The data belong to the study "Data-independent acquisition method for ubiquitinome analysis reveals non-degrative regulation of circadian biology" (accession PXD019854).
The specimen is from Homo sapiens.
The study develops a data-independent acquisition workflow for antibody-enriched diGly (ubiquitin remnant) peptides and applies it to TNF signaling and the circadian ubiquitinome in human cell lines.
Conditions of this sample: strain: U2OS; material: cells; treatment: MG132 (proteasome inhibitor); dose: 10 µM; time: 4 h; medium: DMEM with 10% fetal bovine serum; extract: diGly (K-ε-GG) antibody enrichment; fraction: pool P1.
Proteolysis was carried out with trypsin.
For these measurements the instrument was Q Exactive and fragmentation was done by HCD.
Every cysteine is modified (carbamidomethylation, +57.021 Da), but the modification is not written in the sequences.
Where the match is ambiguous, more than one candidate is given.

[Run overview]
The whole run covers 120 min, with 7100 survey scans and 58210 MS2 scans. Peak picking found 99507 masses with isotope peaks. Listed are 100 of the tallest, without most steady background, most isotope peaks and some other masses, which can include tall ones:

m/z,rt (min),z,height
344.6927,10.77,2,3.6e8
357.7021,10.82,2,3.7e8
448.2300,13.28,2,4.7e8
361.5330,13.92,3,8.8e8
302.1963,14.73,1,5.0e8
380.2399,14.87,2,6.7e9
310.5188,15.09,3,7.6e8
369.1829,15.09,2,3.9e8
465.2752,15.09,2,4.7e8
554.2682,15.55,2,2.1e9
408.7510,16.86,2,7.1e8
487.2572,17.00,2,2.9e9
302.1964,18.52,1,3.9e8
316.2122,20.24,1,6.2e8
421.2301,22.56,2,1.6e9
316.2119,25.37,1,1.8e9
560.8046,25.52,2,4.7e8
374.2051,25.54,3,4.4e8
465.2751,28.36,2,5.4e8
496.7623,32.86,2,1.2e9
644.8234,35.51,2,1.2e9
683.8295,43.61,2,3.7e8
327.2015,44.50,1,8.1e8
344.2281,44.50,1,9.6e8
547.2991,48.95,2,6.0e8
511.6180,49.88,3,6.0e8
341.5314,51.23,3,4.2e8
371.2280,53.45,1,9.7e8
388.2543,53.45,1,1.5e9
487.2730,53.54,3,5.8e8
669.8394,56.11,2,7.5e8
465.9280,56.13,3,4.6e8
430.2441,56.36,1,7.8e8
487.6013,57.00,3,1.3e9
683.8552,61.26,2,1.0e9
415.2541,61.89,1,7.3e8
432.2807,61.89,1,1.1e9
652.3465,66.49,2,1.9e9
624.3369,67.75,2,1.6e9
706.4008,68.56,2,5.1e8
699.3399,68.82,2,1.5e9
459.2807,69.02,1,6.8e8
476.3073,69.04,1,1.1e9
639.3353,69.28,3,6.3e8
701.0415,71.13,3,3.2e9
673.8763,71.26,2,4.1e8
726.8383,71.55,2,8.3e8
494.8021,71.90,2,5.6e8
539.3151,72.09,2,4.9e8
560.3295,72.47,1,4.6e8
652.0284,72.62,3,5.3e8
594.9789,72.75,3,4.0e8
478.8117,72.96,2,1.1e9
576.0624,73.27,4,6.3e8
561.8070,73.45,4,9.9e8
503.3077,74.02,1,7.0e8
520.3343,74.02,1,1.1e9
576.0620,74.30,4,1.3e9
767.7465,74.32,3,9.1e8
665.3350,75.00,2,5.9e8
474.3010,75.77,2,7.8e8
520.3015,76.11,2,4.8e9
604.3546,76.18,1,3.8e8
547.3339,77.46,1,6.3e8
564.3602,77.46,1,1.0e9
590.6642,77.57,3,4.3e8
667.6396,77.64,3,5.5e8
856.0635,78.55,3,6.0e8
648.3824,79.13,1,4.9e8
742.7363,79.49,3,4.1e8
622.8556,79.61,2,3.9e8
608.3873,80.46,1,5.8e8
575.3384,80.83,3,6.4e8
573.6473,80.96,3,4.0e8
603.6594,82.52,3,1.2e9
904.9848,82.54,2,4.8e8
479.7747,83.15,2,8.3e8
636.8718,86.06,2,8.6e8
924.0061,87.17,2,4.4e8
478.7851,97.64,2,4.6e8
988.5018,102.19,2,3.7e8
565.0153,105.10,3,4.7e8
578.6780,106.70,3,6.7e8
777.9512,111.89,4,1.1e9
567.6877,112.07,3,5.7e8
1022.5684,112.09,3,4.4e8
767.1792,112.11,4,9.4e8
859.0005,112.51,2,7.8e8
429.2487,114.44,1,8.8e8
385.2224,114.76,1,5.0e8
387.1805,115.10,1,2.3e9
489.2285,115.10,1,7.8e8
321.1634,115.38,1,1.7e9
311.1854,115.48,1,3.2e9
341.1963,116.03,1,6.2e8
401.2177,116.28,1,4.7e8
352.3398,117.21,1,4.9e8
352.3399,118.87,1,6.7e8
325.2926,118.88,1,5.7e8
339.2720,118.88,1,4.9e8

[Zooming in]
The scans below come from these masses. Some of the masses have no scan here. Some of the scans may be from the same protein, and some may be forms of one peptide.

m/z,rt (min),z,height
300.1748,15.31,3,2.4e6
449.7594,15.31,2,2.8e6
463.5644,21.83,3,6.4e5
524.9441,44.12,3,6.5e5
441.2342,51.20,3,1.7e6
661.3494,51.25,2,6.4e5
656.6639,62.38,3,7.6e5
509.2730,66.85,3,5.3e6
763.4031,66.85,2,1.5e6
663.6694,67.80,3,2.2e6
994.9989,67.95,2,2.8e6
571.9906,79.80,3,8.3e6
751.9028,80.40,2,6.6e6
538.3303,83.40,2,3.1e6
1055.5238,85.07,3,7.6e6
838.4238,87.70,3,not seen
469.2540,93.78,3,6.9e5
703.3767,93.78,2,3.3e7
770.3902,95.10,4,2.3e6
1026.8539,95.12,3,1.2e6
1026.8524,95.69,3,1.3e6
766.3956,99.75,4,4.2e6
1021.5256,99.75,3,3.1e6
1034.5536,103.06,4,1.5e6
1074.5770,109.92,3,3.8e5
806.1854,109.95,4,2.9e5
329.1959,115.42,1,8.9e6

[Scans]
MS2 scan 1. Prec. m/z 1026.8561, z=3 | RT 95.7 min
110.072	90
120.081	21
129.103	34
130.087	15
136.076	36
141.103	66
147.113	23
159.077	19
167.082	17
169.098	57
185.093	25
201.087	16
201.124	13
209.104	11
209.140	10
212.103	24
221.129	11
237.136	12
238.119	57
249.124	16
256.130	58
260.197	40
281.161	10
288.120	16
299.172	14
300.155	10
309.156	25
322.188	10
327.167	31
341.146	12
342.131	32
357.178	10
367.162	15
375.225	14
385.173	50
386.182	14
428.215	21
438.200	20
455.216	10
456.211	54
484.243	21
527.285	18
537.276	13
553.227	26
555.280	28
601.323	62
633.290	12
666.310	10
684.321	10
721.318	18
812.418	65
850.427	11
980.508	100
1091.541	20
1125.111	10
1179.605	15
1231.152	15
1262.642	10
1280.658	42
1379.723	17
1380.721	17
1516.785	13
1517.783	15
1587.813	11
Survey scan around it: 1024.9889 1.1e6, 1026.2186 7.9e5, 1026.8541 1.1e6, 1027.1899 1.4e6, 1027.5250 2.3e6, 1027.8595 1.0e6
Assigned peaks: y1 +K at 147.113, y2 +L at 260.197, y3 +D at 375.225, y5 +PE at 601.323, y7 +PN at 812.418, y9 +PA at 980.508, y11 +AQ at 1179.605, y12 +T at 1280.658, y13 +V at 1379.723, y14 +H at 1516.785, y15 +A at 1587.813, y23++ at 1262.642, b2 +AP at 169.098, b3 +S at 256.130, b4 +A at 327.167, b5 +E at 456.211, b6 +V at 555.280, b7 +E at 684.321, b16++ at 850.427, y1-H2O at 129.103, y1-NH3 at 130.087, y10-NH3 at 1091.541, b3-H2O at 238.119, b4-H2O at 309.156, b5-H2O at 438.200, b7-H2O at 666.310, a2 at 141.103, a4 at 299.172, a5 at 428.215, a6 at 527.285, internal-SA at 159.077, internal-PS-H2O at 167.082, internal-PS at 185.093, internal-AE at 201.087, internal-VT at 201.124, internal-AH at 209.104, internal-HV-CO at 209.140, internal-PN at 212.103, internal-HV at 237.136, internal-SAE at 288.120, internal-AEV at 300.155, internal-LAH at 322.188, internal-NPE at 341.146, internal-PED at 342.131, internal-PSAE at 385.173, internal-PEDL at 455.216, internal-PSAEV at 484.243, internal-PNPED at 553.227, imm(H) at 110.072, imm(Y) at 136.076, y13 iso1 at 1380.721, y14 iso1 at 1517.783
Peptide call: APSAEVEM(ox)TAYVILAHVTAQPAPNPEDLK
How sure: 0.99
Alternative assignments: none
From: Alpha-2-macroglobulin (A2M, Q7SIH1, Bos taurus), a common contaminant

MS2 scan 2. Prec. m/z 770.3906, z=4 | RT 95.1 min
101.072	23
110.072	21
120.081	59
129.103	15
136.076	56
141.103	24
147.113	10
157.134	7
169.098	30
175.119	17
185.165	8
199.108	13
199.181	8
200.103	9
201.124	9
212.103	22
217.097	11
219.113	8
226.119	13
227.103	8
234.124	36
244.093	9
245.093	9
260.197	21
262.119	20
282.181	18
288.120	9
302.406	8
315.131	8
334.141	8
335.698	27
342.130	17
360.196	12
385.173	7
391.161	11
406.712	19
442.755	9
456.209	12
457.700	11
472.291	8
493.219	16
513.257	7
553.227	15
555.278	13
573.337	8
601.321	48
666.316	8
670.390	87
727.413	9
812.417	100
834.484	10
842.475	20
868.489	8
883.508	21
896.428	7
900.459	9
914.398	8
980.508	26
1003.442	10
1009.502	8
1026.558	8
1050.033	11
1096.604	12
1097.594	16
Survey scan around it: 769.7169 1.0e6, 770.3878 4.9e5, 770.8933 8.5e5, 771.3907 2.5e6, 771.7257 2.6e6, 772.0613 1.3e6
The same neutral mass as scan 1, in a different charge state. Shared peaks include scan 1's b2, b5, b6, y1, y2, y5, y7 and y9.
Assigned peaks: y1 +K at 147.113, y2 +L at 260.197, y5 +PED at 601.321, y7 +PN at 812.417, y7++ at 406.712, y9 +PA at 980.508, b2 +AP at 169.098, b5 +SAE at 456.209, b6 +V at 555.278, b10 at 1003.442, b20++ at 1050.033, y1-H2O at 129.103, b7-H2O at 666.316, b9-H2O at 914.398, a2 at 141.103, internal-SAE at 288.120, internal-PED at 342.130, internal-PSAE at 385.173, internal-PNPED at 553.227, imm(Q) at 101.072, imm(H) at 110.072, imm(Y) at 136.076
Peptide call: APSAEVEM(ox)TAYVILAHVTAQPAPNPEDLK
How sure: 0.90
Alternative assignments: none
From: Alpha-2-macroglobulin (A2M, Q7SIH1, Bos taurus), a common contaminant

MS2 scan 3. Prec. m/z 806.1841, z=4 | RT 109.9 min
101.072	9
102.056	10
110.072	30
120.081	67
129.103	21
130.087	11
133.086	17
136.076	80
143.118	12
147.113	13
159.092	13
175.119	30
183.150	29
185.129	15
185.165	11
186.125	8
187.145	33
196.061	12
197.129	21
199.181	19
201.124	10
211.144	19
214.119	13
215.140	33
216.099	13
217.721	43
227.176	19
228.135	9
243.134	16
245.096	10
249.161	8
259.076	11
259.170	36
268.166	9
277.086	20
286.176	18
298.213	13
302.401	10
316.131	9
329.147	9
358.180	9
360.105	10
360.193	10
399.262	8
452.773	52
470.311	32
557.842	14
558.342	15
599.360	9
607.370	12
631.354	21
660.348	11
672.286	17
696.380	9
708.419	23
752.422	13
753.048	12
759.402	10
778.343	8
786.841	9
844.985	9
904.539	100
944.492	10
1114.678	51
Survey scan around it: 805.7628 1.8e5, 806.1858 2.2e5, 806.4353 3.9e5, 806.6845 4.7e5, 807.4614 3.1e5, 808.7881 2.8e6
Assigned peaks: y1 +R at 175.119, y4 +PVV at 470.311, y5 +H at 607.370, y6 +T at 708.419, y8 +PV at 904.539, y8++ at 452.773, y10 +PL at 1114.678, y10++ at 557.842, y11++ +M(ox) at 631.354, y13++ +LE at 752.422, b3 +GGV at 214.119, b4 +D at 329.147, b7 +DEV at 672.286, y11-CH4SO++ at 599.360, a3 at 186.125, internal-PL-CO at 183.150, internal-IA at 185.129, internal-TL-CO at 187.145, internal-PV at 197.129, internal-LL-CO at 199.181, internal-VT at 201.124, internal-PL at 211.144, internal-TL at 215.140, internal-LL at 227.176, internal-LE at 243.134, internal-M(ox)P at 245.096, internal-EM(ox)-H2O at 259.076, internal-TIA-H2O at 268.166, internal-EM(ox) at 277.086, internal-TIA at 286.176, internal-IAL at 298.213, internal-M(ox)PL at 358.180, internal-DDE at 360.105, internal-ITIA at 399.262, imm(E) at 102.056, imm(H) at 110.072, imm(Y) at 136.076, y10++ iso1 at 558.342
Peptide call: GGVDDEVTLSAYITIALLEM(ox)PLPVTHPVVR
How sure: 0.90
Alternative assignments: none
From: Alpha-2-macroglobulin (A2M, Q7SIH1, Bos taurus), a common contaminant

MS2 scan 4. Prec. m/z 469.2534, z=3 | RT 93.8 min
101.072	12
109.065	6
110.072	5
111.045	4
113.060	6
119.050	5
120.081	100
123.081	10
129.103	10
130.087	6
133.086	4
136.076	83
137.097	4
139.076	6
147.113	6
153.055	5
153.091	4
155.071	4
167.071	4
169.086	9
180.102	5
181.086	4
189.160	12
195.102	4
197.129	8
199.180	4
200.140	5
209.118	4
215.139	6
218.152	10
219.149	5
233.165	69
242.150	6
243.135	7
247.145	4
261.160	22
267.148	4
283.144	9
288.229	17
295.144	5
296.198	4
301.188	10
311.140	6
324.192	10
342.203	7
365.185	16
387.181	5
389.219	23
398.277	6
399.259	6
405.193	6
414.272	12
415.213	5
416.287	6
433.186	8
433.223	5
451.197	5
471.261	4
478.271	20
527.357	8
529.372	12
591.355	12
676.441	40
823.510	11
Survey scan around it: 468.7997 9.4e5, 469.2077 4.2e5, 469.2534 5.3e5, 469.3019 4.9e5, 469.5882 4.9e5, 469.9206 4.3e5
Assigned peaks: y1 +K at 147.113, y2 +A at 218.152, y3 +M(ox) at 365.185, y4 +I at 478.271, y5 +L at 591.355, b2 +EL at 243.135, b3 +V at 342.203, y1-H2O at 129.103, y1-NH3 at 130.087, y2-H2O at 200.140, y3-CH4SO at 301.188, y4-CH4SO at 414.272, y5-CH4SO at 527.357, b3-H2O at 324.192, b4-H2O at 471.261, a2 at 215.139, imm(F) at 120.081, imm(Y) at 136.076
Peptide call: ELVFYYLIM(ox)AK
How sure: 0.99
Alternative assignments: none
From: Alpha-2-macroglobulin (A2M, Q7SIH1, Bos taurus), a common contaminant

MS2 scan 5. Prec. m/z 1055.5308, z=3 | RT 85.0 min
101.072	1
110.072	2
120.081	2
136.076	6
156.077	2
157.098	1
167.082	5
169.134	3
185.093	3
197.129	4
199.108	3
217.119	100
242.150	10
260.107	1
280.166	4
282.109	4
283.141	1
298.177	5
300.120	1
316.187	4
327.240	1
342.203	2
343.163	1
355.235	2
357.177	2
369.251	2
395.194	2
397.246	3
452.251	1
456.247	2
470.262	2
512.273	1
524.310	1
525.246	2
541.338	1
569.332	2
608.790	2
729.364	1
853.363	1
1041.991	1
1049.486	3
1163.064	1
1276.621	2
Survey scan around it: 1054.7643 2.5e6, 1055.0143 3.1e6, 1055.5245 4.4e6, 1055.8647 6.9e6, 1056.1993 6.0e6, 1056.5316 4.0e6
Assigned peaks: y2 +PT at 217.119, y3 +V at 316.187, b3 +GAL at 242.150, b4 +L at 355.235, b5 +D at 470.262, b6 +V at 569.332, b7 +C at 729.364, b23++ at 1276.621, y2-H2O at 199.108, y3-H2O at 298.177, b5-H2O at 452.251, a2 at 101.072, a4 at 327.240, a6 at 541.338, internal-VG at 157.098, internal-PS-H2O at 167.082, internal-VP-CO at 169.134, internal-PS at 185.093, internal-VP at 197.129, internal-VC at 260.107, internal-DPS-H2O at 282.109, internal-DPS at 300.120, internal-LLD at 342.203, internal-VEQ at 357.177, internal-PSLV at 397.246, imm(H) at 110.072
Peptide call: GALLDVCVEQGK(gg)SCHSVGQLALDPSLVPT
How sure: 0.90
Alternative assignments: none
From: DNA damage-inducible transcript 4 protein (DDIT4, Q9NX09)

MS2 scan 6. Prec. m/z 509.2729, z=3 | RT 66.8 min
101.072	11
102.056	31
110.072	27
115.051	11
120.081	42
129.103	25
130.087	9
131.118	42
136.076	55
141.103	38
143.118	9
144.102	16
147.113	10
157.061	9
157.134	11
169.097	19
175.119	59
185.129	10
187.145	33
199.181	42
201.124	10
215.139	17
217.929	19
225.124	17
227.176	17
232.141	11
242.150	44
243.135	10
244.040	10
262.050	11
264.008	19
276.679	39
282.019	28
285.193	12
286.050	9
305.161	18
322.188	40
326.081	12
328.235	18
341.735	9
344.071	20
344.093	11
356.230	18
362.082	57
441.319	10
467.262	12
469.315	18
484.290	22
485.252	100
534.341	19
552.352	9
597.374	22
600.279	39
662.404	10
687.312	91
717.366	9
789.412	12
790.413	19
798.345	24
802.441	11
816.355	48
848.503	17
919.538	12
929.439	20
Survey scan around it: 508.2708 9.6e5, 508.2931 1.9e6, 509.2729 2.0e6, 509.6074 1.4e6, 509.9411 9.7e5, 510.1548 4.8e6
Assigned peaks: y1 +R at 175.119, y2 +F at 322.188, y3 +Y at 485.252, y4 +D at 600.279, y5 +S at 687.312, y6 +E at 816.355, y7 +L at 929.439, b2 +LQ at 242.150, b3 +K(gg) at 484.290, b4 +L at 597.374, y2-NH3 at 305.161, y6-H2O at 798.345, b2-NH3 at 225.124, b3-NH3 at 467.262, internal-LL-CO at 199.181, internal-LE-CO at 215.139, internal-LL at 227.176, internal-LE at 243.135, internal-K(gg)L-CO at 328.235, internal-K(gg)L at 356.230, internal-K(gg)LL at 469.315, imm(Q) at 101.072, imm(E) at 102.056, imm(F) at 120.081, imm(Y) at 136.076
Peptide call: LQK(gg)LLESDYFR
How sure: 0.99
Alternative assignments: none
From: ERO1-like protein alpha (ERO1A, Q96HE7)

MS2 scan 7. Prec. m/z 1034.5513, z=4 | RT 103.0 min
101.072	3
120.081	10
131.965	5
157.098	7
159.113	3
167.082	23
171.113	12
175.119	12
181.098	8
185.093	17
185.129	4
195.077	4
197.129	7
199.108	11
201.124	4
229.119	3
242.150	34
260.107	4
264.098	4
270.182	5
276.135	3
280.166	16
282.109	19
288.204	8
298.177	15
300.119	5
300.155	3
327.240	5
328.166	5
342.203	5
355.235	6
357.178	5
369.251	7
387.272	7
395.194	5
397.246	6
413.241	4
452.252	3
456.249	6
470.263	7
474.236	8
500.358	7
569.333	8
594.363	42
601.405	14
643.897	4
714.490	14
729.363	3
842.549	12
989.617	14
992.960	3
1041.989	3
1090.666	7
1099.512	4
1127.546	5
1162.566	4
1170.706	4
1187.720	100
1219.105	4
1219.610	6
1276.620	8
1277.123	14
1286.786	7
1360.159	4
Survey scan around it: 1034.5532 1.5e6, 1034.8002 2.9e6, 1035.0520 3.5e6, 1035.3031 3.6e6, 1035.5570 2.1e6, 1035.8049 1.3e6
Compared with scan 5, this peptide measures about 970.61 Da heavier. Recurring here: scan 5's b3, b4, b5, b6, b7 and b23++. Shifted by that mass: scan 5's y2 to 1187.720 (y10 here), y3 to 1286.786 (y11 here).
Assigned peaks: y1 +R at 175.119, y2 +L at 288.204, y3 +V at 387.272, y4 +L at 500.358, y5 +T at 601.405, y6 +L at 714.490, y7 +Q at 842.549, y8 +F at 989.617, y9 +T at 1090.666, y10 +P at 1187.720, y10++ at 594.363, y11 +V at 1286.786, y11++ at 643.897, b3 +GAL at 242.150, b4 +L at 355.235, b5 +D at 470.263, b6 +V at 569.333, b7 +C at 729.363, b21++ at 1162.566, b22++ +L at 1219.105, b23++ +D at 1276.620, b5-H2O at 452.252, b25-NH3++ at 1360.159, a2 at 101.072, a4 at 327.240, internal-VG at 157.098, internal-PS-H2O at 167.082, internal-PT-CO at 171.113, internal-PT-H2O at 181.098, internal-PS at 185.093, internal-AL at 185.129, internal-VP at 197.129, internal-PT at 199.108, internal-SL at 201.124, internal-LD at 229.119, internal-VC at 260.107, internal-FQ at 276.135, internal-PSL-H2O at 280.166, internal-DPS-H2O at 282.109, internal-PSL at 298.177, internal-DPS at 300.119, internal-ALD at 300.155, internal-LLD at 342.203, internal-VEQ at 357.178, internal-PSLV at 397.246, internal-ALLD at 413.241, internal-PTFQ at 474.236, imm(F) at 120.081, b22++ iso1 at 1219.610, b23++ iso1 at 1277.123
Peptide call: GALLDVCVEQGK(gg)SCHSVGQLALDPSLVPTFQLTLVLR
How sure: 0.98
Alternative assignments: none
From: DNA damage-inducible transcript 4 protein (DDIT4, Q9NX09)

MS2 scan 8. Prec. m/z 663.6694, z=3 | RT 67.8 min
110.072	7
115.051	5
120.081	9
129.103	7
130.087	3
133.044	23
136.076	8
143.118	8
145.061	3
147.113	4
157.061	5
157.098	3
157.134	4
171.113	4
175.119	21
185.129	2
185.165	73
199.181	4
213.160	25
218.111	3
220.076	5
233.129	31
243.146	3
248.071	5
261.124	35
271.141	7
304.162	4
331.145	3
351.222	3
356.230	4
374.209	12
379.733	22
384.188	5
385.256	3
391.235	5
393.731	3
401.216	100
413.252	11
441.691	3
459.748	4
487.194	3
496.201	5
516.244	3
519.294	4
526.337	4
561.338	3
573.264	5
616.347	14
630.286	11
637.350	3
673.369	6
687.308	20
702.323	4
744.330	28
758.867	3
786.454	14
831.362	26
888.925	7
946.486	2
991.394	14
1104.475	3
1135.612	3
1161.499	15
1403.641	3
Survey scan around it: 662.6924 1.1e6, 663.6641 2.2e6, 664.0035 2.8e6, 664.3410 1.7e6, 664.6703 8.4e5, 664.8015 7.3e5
Assigned peaks: y1 +R at 175.119, y2 +E at 304.162, y3 +P at 401.216, y4 +D at 516.244, y5 +G at 573.264, y6 +G at 630.286, y7 +G at 687.308, y8 +G at 744.330, y9 +S at 831.362, y10 +C at 991.394, y10++ at 496.201, y11 +I at 1104.475, y12 +G at 1161.499, y13 +K(gg) at 1403.641, y13++ at 702.323, y14++ +L at 758.867, y16++ +PY at 888.925, b2 +VL at 213.160, y3-NH3 at 384.188, y10-H2O++ at 487.194, a2 at 185.165, internal-GG at 115.051, internal-GI-CO at 143.118, internal-SG at 145.061, internal-GI at 171.113, internal-CS-CO at 220.076, internal-PY-CO at 233.129, internal-CS at 248.071, internal-PY at 261.124, internal-GIC at 331.145, internal-LK(gg) at 356.230, internal-LPY at 374.209, internal-LK(gg)G at 413.252, internal-YLK(gg) at 519.294, internal-LK(gg)GI at 526.337, internal-PYLK(gg) at 616.347, internal-PYLK(gg)G at 673.369, internal-PYLK(gg)GI at 786.454, imm(C(cam)) at 133.044, imm(Y) at 136.076
Peptide call: VLPYLK(gg)GICSGGGGDPER
How sure: 0.99
Alternative assignments: none
From: Tumor necrosis factor receptor superfamily member 10B (TNFRSF10B, O14763)

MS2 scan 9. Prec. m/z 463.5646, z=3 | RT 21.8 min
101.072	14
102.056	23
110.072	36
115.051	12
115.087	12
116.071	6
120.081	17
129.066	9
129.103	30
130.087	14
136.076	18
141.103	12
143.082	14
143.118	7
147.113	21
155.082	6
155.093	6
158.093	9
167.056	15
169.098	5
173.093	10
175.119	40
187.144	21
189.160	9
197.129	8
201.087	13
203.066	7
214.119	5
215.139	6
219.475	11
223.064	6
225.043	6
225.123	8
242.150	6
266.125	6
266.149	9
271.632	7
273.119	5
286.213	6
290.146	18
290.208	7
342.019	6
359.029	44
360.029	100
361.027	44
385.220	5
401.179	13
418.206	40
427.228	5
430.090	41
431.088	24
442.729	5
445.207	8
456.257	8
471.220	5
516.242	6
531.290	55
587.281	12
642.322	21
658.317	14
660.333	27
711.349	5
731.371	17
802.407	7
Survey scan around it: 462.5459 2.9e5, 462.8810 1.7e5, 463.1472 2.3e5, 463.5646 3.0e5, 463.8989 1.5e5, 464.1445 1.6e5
Assigned peaks: y1 +R at 175.119, y2 +D at 290.146, y3 +Q at 418.206, y4 +L at 531.290, y4++ at 266.149, y5 +E at 660.333, y6 +A at 731.371, y7 +A at 802.407, b2 +SD at 203.066, b3 +K(gg) at 445.207, b4 +A at 516.242, b5 +A at 587.281, b6 +A at 658.317, y1-NH3 at 158.093, y2-NH3 at 273.119, y3-NH3 at 401.179, y5-H2O at 642.322, b7-H2O at 711.349, internal-AAA at 214.119, internal-K(gg)AA at 385.220, internal-K(gg)AAA at 456.257, imm(Q) at 101.072, imm(E) at 102.056
Peptide call: SDK(gg)AAAAELQDR
How sure: 0.99
Alternative assignments: none
From: Coiled-coil and C2 domain-containing protein 2A (CC2D2A, Q9P2K1)

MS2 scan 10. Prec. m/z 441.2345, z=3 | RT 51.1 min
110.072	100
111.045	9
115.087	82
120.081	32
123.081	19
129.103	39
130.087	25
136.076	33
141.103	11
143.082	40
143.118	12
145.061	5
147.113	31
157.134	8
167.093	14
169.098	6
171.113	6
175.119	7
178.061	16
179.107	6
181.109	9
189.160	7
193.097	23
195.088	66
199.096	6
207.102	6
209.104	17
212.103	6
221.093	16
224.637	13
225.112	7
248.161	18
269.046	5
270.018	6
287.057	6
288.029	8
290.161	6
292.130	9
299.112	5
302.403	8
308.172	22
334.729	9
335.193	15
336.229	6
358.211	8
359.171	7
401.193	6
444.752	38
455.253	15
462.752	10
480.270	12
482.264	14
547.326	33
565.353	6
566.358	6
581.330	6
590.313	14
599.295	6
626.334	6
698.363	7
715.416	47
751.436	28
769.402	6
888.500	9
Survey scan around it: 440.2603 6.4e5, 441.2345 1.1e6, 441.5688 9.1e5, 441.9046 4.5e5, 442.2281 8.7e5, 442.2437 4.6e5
Assigned peaks: y1 +K at 147.113, y2 +T at 248.161, y3 +S at 335.193, y4 +F at 482.264, y5 +V at 581.330, y7 +GL at 751.436, y8 +H at 888.500, y8++ at 444.752, y9++ +A at 480.270, y11++ +GY at 590.313, b2 +AA at 143.082, y1-H2O at 129.103, y1-NH3 at 130.087, a2 at 115.087, internal-GL-CO at 143.118, internal-HG-CO at 167.093, internal-GL at 171.113, internal-AH-CO at 181.109, internal-GY-CO at 193.097, internal-HG at 195.088, internal-AH at 209.104, internal-GY at 221.093, internal-AGY at 292.130, internal-HGL at 308.172, imm(H) at 110.072, imm(F) at 120.081, imm(Y) at 136.076
Peptide call: AAGYAHGLVFSTK
How sure: 0.99
Alternative assignments: none
From: Neuralized-like protein 4 (NEURL4, Q96JN8)

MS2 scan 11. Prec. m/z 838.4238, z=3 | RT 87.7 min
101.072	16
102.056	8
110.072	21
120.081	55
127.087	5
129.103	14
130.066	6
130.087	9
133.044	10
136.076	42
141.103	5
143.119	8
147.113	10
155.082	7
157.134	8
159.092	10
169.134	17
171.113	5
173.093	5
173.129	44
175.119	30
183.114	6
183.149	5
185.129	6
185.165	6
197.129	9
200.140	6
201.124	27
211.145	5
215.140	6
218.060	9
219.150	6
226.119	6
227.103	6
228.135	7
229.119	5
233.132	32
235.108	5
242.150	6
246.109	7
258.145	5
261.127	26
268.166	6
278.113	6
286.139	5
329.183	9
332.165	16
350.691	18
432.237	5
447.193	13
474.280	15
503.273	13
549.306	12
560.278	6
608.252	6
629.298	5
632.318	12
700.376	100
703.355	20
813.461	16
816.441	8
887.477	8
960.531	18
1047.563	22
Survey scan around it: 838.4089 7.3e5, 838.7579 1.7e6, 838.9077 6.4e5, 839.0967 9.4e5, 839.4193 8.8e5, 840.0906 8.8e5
Assigned peaks: y1 +R at 175.119, y3 +GK(gg) at 474.280, y5 +PE at 700.376, y5++ at 350.691, y6 +I at 813.461, y7 +F at 960.531, y8 +S at 1047.563, b2 +M(ox)L at 261.127, b3 +A at 332.165, b4 +D at 447.193, b5 +L at 560.278, b2-CH4SO at 197.129, b3-CH4SO at 268.166, b6-H2O at 629.298, a2 at 233.132, internal-LA-CO at 157.134, internal-LS-CO at 173.129, internal-LS-H2O at 183.114, internal-IP-CO at 183.149, internal-LA at 185.129, internal-NL-CO at 200.140, internal-LS at 201.124, internal-IP at 211.145, internal-GC at 218.060, internal-PE at 227.103, internal-NL at 228.135, internal-DL at 229.119, internal-SF at 235.108, internal-YN at 278.113, imm(E) at 102.056, imm(F) at 120.081, imm(C(cam)) at 133.044, imm(Y) at 136.076
Peptide call: M(ox)LADLSLVGCYNLSFIPEGK(gg)R
How sure: 0.99
Alternative assignments: none
From: Heparan-sulfate 6-O-sulfotransferase 1 (HS6ST1, O60243)

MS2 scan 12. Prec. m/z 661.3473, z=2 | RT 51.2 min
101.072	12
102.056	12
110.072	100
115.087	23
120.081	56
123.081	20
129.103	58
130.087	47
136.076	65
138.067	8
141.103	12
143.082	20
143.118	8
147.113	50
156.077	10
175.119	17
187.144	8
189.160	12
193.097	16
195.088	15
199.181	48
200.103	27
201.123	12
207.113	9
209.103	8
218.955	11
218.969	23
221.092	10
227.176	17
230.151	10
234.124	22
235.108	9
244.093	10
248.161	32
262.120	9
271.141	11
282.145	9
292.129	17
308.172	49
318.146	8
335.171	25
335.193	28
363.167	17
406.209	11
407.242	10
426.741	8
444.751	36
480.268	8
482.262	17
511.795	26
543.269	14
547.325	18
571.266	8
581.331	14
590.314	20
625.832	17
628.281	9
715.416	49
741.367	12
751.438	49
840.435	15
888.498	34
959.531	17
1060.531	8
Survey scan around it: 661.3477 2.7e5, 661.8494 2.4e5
The same neutral mass as scan 10, in a different charge state and at about the same time. Recurring here: that scan's y3, y4, y5, y7, y8, y8++, y9++ and y11++.
Assigned peaks: y1 +K at 147.113, y2 +T at 248.161, y3 +S at 335.193, y4 +F at 482.262, y5 +V at 581.331, y7 +GL at 751.438, y8 +H at 888.498, y8++ at 444.751, y9 +A at 959.531, y9++ at 480.268, y11++ +GY at 590.314, y12++ +A at 625.832, b2 +AA at 143.082, b3 +G at 200.103, b4 +Y at 363.167, b6 +AH at 571.266, b7 +G at 628.281, b8 +L at 741.367, b9 +V at 840.435, y1-H2O at 129.103, y1-NH3 at 130.087, y2-H2O at 230.151, a2 at 115.087, a4 at 335.171, a6 at 543.269, internal-GY-CO at 193.097, internal-HG at 195.088, internal-YA-CO at 207.113, internal-AH at 209.103, internal-GY at 221.092, internal-YA at 235.108, internal-AGY at 292.129, internal-HGL at 308.172, internal-HGLV at 407.242, imm(H) at 110.072, imm(F) at 120.081, imm(Y) at 136.076
Peptide call: AAGYAHGLVFSTK
How sure: 0.99
Alternative assignments: none
From: Neuralized-like protein 4 (NEURL4, Q96JN8)

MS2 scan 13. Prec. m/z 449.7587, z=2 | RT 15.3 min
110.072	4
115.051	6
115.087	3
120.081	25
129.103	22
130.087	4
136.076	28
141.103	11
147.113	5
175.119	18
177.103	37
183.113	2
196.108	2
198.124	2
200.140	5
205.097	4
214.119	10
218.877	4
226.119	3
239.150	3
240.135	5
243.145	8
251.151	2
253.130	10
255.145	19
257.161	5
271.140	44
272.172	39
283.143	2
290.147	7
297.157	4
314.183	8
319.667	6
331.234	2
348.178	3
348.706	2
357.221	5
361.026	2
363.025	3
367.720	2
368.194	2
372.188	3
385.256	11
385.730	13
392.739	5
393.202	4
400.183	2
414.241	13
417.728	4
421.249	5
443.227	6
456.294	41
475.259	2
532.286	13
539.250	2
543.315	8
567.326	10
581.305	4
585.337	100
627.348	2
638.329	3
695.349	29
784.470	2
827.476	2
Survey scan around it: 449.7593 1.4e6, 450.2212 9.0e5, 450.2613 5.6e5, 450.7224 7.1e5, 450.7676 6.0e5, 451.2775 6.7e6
Assigned peaks: y1 +R at 175.119, y2 +P at 272.172, y3 +L at 385.256, y4 +A at 456.294, y5 +E at 585.337, y6 +K(gg) at 827.476, y6++ at 414.241, b2 +AK(gg) at 314.183, b3 +E at 443.227, b5 +AL at 627.348, y2-NH3 at 255.145, y5-H2O at 567.326, b2-NH3 at 297.157, internal-K(gg)E at 372.188
Peptide call: AK(gg)EALPR
How sure: 0.99
Alternative assignments: none
From: Heparan-sulfate 6-O-sulfotransferase 1 (HS6ST1, O60243)

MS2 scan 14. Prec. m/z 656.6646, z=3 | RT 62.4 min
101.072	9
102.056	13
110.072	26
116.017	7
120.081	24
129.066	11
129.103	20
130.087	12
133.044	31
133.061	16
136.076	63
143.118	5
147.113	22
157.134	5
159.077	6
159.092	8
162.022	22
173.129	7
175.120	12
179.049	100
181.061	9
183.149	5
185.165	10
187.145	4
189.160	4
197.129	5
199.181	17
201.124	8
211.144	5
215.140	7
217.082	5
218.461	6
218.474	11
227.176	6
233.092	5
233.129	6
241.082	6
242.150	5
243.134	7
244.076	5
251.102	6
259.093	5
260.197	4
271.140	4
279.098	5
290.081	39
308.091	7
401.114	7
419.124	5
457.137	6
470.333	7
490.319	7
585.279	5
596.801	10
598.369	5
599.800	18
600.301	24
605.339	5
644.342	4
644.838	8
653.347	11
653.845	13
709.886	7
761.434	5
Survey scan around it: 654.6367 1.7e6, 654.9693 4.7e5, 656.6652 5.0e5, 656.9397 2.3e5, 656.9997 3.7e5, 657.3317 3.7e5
Assigned peaks: y1 +C at 179.049, y2 +E at 308.091, b3 +K(gg)K(gg)L at 598.369, b4 +Y at 761.434, b8++ at 596.801, b9++ +L at 653.347, b10++ +L at 709.886, y2-H2O at 290.081, y3-H2O at 419.124, b9-H2O++ at 644.342, b9-NH3++ at 644.838, imm(Q) at 101.072, imm(E) at 102.056, imm(C(cam)) at 133.044, imm(Y) at 136.076, b9++ iso1 at 653.845
Peptide call: K(gg)K(gg)LYSSEQLLIEEC
How sure: 0.80
Alternative assignments: something else 0.20
From: DNA damage-inducible transcript 4 protein (DDIT4, Q9NX09), if the peptide is right

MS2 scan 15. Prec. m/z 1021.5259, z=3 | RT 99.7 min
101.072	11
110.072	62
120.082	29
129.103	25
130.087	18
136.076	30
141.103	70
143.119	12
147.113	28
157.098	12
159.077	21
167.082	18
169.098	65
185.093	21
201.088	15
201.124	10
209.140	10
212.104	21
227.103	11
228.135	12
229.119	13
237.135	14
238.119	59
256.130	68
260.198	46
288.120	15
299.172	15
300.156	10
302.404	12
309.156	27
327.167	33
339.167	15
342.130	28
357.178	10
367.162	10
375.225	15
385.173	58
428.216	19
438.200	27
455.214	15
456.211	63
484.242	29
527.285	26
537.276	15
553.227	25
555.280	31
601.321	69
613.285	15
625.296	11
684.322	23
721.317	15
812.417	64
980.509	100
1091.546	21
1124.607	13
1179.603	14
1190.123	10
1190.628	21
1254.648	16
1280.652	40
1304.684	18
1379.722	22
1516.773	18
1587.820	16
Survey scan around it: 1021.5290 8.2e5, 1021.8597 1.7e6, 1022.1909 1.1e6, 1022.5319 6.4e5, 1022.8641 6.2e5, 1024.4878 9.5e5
Against scan 2, this peptide measures about 15.98 Da lighter. Recurring here: scan 2's b2, b5, b6, y1, y2, y5, y7 and y9.
Assigned peaks: y1 +K at 147.113, y2 +L at 260.198, y3 +D at 375.225, y5 +PE at 601.321, y7 +PN at 812.417, y9 +PA at 980.509, y11 +AQ at 1179.603, y12 +T at 1280.652, y13 +V at 1379.722, y14 +H at 1516.773, y15 +A at 1587.820, y21++ at 1124.607, y22++ +M at 1190.123, y23++ +E at 1254.648, b2 +AP at 169.098, b3 +S at 256.130, b4 +A at 327.167, b5 +E at 456.211, b6 +V at 555.280, b7 +E at 684.322, y1-H2O at 129.103, y1-NH3 at 130.087, y10-NH3 at 1091.546, b3-H2O at 238.119, b4-H2O at 309.156, b5-H2O at 438.200, a2 at 141.103, a3 at 228.135, a4 at 299.172, a5 at 428.216, a6 at 527.285, internal-PS-CO at 157.098, internal-SA at 159.077, internal-PS-H2O at 167.082, internal-PS at 185.093, internal-AE at 201.088, internal-VT at 201.124, internal-HV-CO at 209.140, internal-PN at 212.104, internal-PE at 227.103, internal-EV at 229.119, internal-HV at 237.135, internal-SAE at 288.120, internal-AEV at 300.156, internal-PED at 342.130, internal-PSAE at 385.173, internal-PEDL at 455.214, internal-PSAEV at 484.242, internal-PNPED at 553.227, internal-PSAEVE at 613.285, imm(Q) at 101.072, imm(H) at 110.072, imm(Y) at 136.076, y22++ iso1 at 1190.628
Peptide call: APSAEVEMTAYVILAHVTAQPAPNPEDLK
How sure: 0.99
Alternative assignments: none
From: Alpha-2-macroglobulin (A2M, Q7SIH1, Bos taurus), a common contaminant

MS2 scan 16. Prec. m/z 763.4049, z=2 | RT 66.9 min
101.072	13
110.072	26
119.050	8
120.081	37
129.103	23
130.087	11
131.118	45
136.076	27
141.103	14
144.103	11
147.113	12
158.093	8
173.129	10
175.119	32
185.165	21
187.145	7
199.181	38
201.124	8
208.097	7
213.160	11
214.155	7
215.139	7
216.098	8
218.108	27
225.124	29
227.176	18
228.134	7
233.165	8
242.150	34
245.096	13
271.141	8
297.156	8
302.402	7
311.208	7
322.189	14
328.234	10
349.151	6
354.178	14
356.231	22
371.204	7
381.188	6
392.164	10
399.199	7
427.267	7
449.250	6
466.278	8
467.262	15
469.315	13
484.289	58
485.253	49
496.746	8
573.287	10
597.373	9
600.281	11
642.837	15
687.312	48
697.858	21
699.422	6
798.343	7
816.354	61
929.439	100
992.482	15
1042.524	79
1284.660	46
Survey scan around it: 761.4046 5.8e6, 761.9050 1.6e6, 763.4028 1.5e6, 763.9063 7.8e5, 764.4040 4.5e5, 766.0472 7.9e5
Same neutral mass as scan 6, at another charge and at about the same time. Shared peaks include scan 6's b4, y1, y2, y3, y4, y5, y6 and y7.
Assigned peaks: y1 +R at 175.119, y2 +F at 322.189, y3 +Y at 485.253, y4 +D at 600.281, y5 +S at 687.312, y6 +E at 816.354, y7 +L at 929.439, y8 +L at 1042.524, y9 +K(gg) at 1284.660, y9++ at 642.837, b2 +LQ at 242.150, b3 +K(gg) at 484.289, b4 +L at 597.373, y1-NH3 at 158.093, y6-H2O at 798.343, y10-H2O++ at 697.858, b2-NH3 at 225.124, b3-H2O at 466.278, b3-NH3 at 467.262, a2 at 214.155, internal-LL-CO at 199.181, internal-LL at 227.176, internal-K(gg)L-CO at 328.234, internal-K(gg)L at 356.231, internal-QK(gg) at 371.204, internal-K(gg)LL at 469.315, imm(Q) at 101.072, imm(F) at 120.081, imm(Y) at 136.076
Peptide call: LQK(gg)LLESDYFR
How sure: 0.99
Alternative assignments: none
From: ERO1-like protein alpha (ERO1A, Q96HE7)

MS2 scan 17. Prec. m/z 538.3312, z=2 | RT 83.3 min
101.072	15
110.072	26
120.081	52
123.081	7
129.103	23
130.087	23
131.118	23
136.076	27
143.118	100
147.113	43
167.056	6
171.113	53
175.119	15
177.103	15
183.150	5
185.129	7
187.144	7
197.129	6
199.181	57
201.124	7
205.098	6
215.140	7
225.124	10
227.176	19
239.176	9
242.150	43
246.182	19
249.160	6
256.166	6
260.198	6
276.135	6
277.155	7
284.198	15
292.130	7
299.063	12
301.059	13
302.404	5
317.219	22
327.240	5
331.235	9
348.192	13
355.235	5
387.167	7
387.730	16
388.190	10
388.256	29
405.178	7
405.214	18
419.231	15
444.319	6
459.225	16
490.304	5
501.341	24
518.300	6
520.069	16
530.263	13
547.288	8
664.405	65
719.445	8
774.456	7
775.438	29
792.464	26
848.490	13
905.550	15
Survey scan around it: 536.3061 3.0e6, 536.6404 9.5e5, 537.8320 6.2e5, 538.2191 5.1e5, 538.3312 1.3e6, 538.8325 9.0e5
Assigned peaks: y1 +K at 147.113, y2 +V at 246.182, y3 +A at 317.219, y4 +A at 388.256, y5 +L at 501.341, y6 +Y at 664.405, y7 +Q at 792.464, y8 +L at 905.550, b2 +GL at 171.113, b3 +L at 284.198, y1-H2O at 129.103, y1-NH3 at 130.087, y7-NH3 at 775.438, a2 at 143.118, internal-LA at 185.129, internal-LQ at 242.150, internal-YL-CO at 249.160, internal-LAA at 256.166, internal-YL at 277.155, internal-QY at 292.130, internal-YLA at 348.192, internal-LLQ at 355.235, internal-LQY at 405.214, internal-YLAA at 419.231, internal-LLQY at 518.300, imm(Q) at 101.072, imm(Y) at 136.076
Peptide call: GLLQYLAAVK
How sure: 0.99
Alternative assignments: none
From: Cytosolic carboxypeptidase 1 (AGTPBP1, Q9UPW5)
Likely co-fragmented peptide: LLEFQLALK, 2+, precursor 537.83. Ions: b2 at 227.176, y2 at 260.198, y3 at 331.235, y4 at 444.319, y6 at 719.445, y7 at 848.490

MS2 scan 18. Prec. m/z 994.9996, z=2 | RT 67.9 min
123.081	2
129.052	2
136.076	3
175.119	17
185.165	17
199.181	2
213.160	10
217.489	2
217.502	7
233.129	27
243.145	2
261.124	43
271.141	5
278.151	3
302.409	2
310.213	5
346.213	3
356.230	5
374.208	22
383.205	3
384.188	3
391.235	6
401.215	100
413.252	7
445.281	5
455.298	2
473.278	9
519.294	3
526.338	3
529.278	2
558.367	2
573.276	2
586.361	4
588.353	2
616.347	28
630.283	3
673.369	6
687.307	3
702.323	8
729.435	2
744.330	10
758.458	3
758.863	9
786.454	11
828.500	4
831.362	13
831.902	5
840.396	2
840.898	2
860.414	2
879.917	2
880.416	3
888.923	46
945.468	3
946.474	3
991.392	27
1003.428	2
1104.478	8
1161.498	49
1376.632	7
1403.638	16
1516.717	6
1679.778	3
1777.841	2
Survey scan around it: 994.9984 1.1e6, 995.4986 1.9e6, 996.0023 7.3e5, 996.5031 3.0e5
The same neutral mass as scan 8, in a different charge state and at about the same time. Recurring here: scan 8's y9, y10, y11, y12, y13, y13++, y14++ and y16++.
Assigned peaks: y1 +R at 175.119, y3 +PE at 401.215, y6 +GGD at 630.283, y7 +G at 687.307, y8 +G at 744.330, y9 +S at 831.362, y10 +C at 991.392, y11 +I at 1104.478, y12 +G at 1161.498, y13 +K(gg) at 1403.638, y13++ at 702.323, y14 +L at 1516.717, y14++ at 758.863, y15 +Y at 1679.778, y15++ at 840.396, y16++ +P at 888.923, y17++ +L at 945.468, b2 +VL at 213.160, b3 +P at 310.213, b4 +Y at 473.278, b5 +L at 586.361, b6 +K(gg) at 828.500, y3-H2O at 383.205, y3-NH3 at 384.188, y16-H2O++ at 879.917, y16-NH3++ at 880.416, a2 at 185.165, a4 at 445.281, a5 at 558.367, internal-PY-CO at 233.129, internal-PY at 261.124, internal-LK(gg) at 356.230, internal-LPY at 374.208, internal-LK(gg)G at 413.252, internal-YLK(gg) at 519.294, internal-LK(gg)GI at 526.338, internal-PYLK(gg) at 616.347, internal-PYLK(gg)G at 673.369, internal-PYLK(gg)GI at 786.454, imm(Y) at 136.076, y15++ iso1 at 840.898
Peptide call: VLPYLK(gg)GICSGGGGDPER
How sure: 0.99
Alternative assignments: none
From: Tumor necrosis factor receptor superfamily member 10B (TNFRSF10B, O14763)

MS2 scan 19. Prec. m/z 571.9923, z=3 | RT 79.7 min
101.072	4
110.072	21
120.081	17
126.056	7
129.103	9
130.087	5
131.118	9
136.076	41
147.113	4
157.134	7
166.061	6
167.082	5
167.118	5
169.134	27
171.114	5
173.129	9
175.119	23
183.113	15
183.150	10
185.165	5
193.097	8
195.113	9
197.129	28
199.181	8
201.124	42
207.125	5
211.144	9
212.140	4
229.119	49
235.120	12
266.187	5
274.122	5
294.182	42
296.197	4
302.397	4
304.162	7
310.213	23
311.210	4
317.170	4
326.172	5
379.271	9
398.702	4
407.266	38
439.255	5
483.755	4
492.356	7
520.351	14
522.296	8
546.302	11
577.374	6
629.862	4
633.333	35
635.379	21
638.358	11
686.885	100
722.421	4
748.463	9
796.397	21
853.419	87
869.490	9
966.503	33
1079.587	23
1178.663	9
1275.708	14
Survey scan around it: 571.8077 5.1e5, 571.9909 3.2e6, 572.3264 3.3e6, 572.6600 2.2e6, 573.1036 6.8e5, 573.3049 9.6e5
Assigned peaks: y1 +R at 175.119, y2 +E at 304.162, y3 +K(gg) at 546.302, y4 +S at 633.333, y4++ at 317.170, y5 +Y at 796.397, y5++ at 398.702, y6 +G at 853.419, y7 +L at 966.503, y7++ at 483.755, y8 +L at 1079.587, y9 +V at 1178.663, y10 +P at 1275.708, y10++ at 638.358, y11++ +P at 686.885, b2 +ID at 229.119, b4 +IP at 439.255, b6 +PV at 635.379, b7 +L at 748.463, a2 at 201.124, internal-PP-CO at 167.118, internal-PV-CO at 169.134, internal-LG at 171.114, internal-IP-CO at 183.150, internal-PP at 195.113, internal-PV at 197.129, internal-IP at 211.144, internal-PPV at 294.182, internal-PVL at 310.213, internal-DIP at 326.172, internal-IPPV at 407.266, internal-PPVLL at 520.351, internal-PPVLLG at 577.374, imm(Y) at 136.076
Peptide call: IDIPPVLLGYSK(gg)ER
How sure: 0.99
Alternative assignments: none
From: Coiled-coil and C2 domain-containing protein 2A (CC2D2A, Q9P2K1)

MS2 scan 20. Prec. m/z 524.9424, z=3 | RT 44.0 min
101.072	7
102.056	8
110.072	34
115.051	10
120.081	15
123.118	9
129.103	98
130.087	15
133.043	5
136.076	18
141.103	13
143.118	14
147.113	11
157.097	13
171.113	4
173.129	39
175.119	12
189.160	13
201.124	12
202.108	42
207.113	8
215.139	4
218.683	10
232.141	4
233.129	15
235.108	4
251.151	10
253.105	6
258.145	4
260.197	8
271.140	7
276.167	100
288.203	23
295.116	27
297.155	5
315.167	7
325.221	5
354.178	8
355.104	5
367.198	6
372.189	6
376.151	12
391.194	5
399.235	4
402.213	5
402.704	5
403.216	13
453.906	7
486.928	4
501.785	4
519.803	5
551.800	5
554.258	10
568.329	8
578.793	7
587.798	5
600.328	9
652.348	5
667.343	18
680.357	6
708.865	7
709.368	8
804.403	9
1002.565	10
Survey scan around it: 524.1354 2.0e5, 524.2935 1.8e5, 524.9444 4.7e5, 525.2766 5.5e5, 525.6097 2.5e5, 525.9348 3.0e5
Assigned peaks: y1 +R at 175.119, y2 +T at 276.167, y3 +D at 391.194, y4 +Y at 554.258, y5 +L at 667.343, y6 +H at 804.403, y6++ at 402.704, y9++ +EQL at 587.798, y10++ +K(gg) at 708.865, b2 +GV at 157.097, b3 +K(gg) at 399.235, y9-H2O++ at 578.793, a2 at 129.103, internal-LH at 251.151, internal-K(gg)E-H2O at 354.178, internal-K(gg)E at 372.189, imm(Q) at 101.072, imm(E) at 102.056, imm(H) at 110.072, imm(Y) at 136.076, y10++ iso1 at 709.368
Peptide call: GVK(gg)EQLHLYDTR
How sure: 0.99
Alternative assignments: none
From: NF-kappa-B inhibitor-interacting Ras-like protein 1 (NKIRAS1, Q9NYS0)

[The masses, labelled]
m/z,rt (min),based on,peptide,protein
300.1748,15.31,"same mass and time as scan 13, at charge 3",AK(gg)EALPR,HS6ST1
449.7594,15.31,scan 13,AK(gg)EALPR,HS6ST1
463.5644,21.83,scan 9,SDK(gg)AAAAELQDR,CC2D2A
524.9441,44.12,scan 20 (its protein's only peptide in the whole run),GVK(gg)EQLHLYDTR,NKIRAS1 (rests on one peptide)
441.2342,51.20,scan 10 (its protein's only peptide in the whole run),AAGYAHGLVFSTK,NEURL4 (rests on one peptide)
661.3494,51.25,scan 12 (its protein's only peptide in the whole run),AAGYAHGLVFSTK,NEURL4 (rests on one peptide)
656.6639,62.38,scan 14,K(gg)K(gg)LYSSEQLLIEEC (uncertain),"DDIT4, if the peptide is right"
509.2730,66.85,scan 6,LQK(gg)LLESDYFR,ERO1A
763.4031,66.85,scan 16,LQK(gg)LLESDYFR,ERO1A
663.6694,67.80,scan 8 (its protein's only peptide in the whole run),VLPYLK(gg)GICSGGGGDPER,TNFRSF10B (rests on one peptide)
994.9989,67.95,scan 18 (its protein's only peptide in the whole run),VLPYLK(gg)GICSGGGGDPER,TNFRSF10B (rests on one peptide)
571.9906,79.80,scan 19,IDIPPVLLGYSK(gg)ER,CC2D2A
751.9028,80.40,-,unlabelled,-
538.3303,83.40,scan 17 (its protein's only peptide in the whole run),GLLQYLAAVK,AGTPBP1 (rests on one peptide)
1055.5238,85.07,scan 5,GALLDVCVEQGK(gg)SCHSVGQLALDPSLVPT,DDIT4
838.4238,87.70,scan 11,M(ox)LADLSLVGCYNLSFIPEGK(gg)R,HS6ST1
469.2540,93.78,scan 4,ELVFYYLIM(ox)AK,"A2M of Bos taurus, a contaminant"
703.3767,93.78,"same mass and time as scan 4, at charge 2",ELVFYYLIM(ox)AK,"A2M of Bos taurus, a contaminant"
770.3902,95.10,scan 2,APSAEVEM(ox)TAYVILAHVTAQPAPNPEDLK,"A2M of Bos taurus, a contaminant"
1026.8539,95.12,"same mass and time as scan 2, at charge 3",APSAEVEM(ox)TAYVILAHVTAQPAPNPEDLK,"A2M of Bos taurus, a contaminant"
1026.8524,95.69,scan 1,APSAEVEM(ox)TAYVILAHVTAQPAPNPEDLK,"A2M of Bos taurus, a contaminant"
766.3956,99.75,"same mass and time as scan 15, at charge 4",APSAEVEMTAYVILAHVTAQPAPNPEDLK,"A2M of Bos taurus, a contaminant"
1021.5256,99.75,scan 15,APSAEVEMTAYVILAHVTAQPAPNPEDLK,"A2M of Bos taurus, a contaminant"
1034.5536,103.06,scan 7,GALLDVCVEQGK(gg)SCHSVGQLALDPSLVPTFQLTLVLR,DDIT4
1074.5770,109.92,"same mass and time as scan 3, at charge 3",GGVDDEVTLSAYITIALLEM(ox)PLPVTHPVVR,"A2M of Bos taurus, a contaminant"
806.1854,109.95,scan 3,GGVDDEVTLSAYITIALLEM(ox)PLPVTHPVVR,"A2M of Bos taurus, a contaminant"
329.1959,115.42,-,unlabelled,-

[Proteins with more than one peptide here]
- Scans 1, 2, 3, 4 and 15: 3 peptides of Alpha-2-macroglobulin (A2M, Q7SIH1, Bos taurus), a common contaminant. These scans cover residues 492-502, 1130-1159 and 1238-1266 of its 1510 residues.
- Scans 5 and 7: 2 peptides of DNA damage-inducible transcript 4 protein (DDIT4, Q9NX09). These scans cover residues 144-180 of its 232 residues. Scan 14 may belong here too.
- Scans 9 and 19: 2 peptides of Coiled-coil and C2 domain-containing protein 2A (CC2D2A, Q9P2K1). These scans cover residues 1205-1218 and 1488-1499 of its 1620 residues.
- Scans 11 and 13: 2 peptides of Heparan-sulfate 6-O-sulfotransferase 1 (HS6ST1, O60243). These scans cover residues 253-273 and 383-389 of its 411 residues.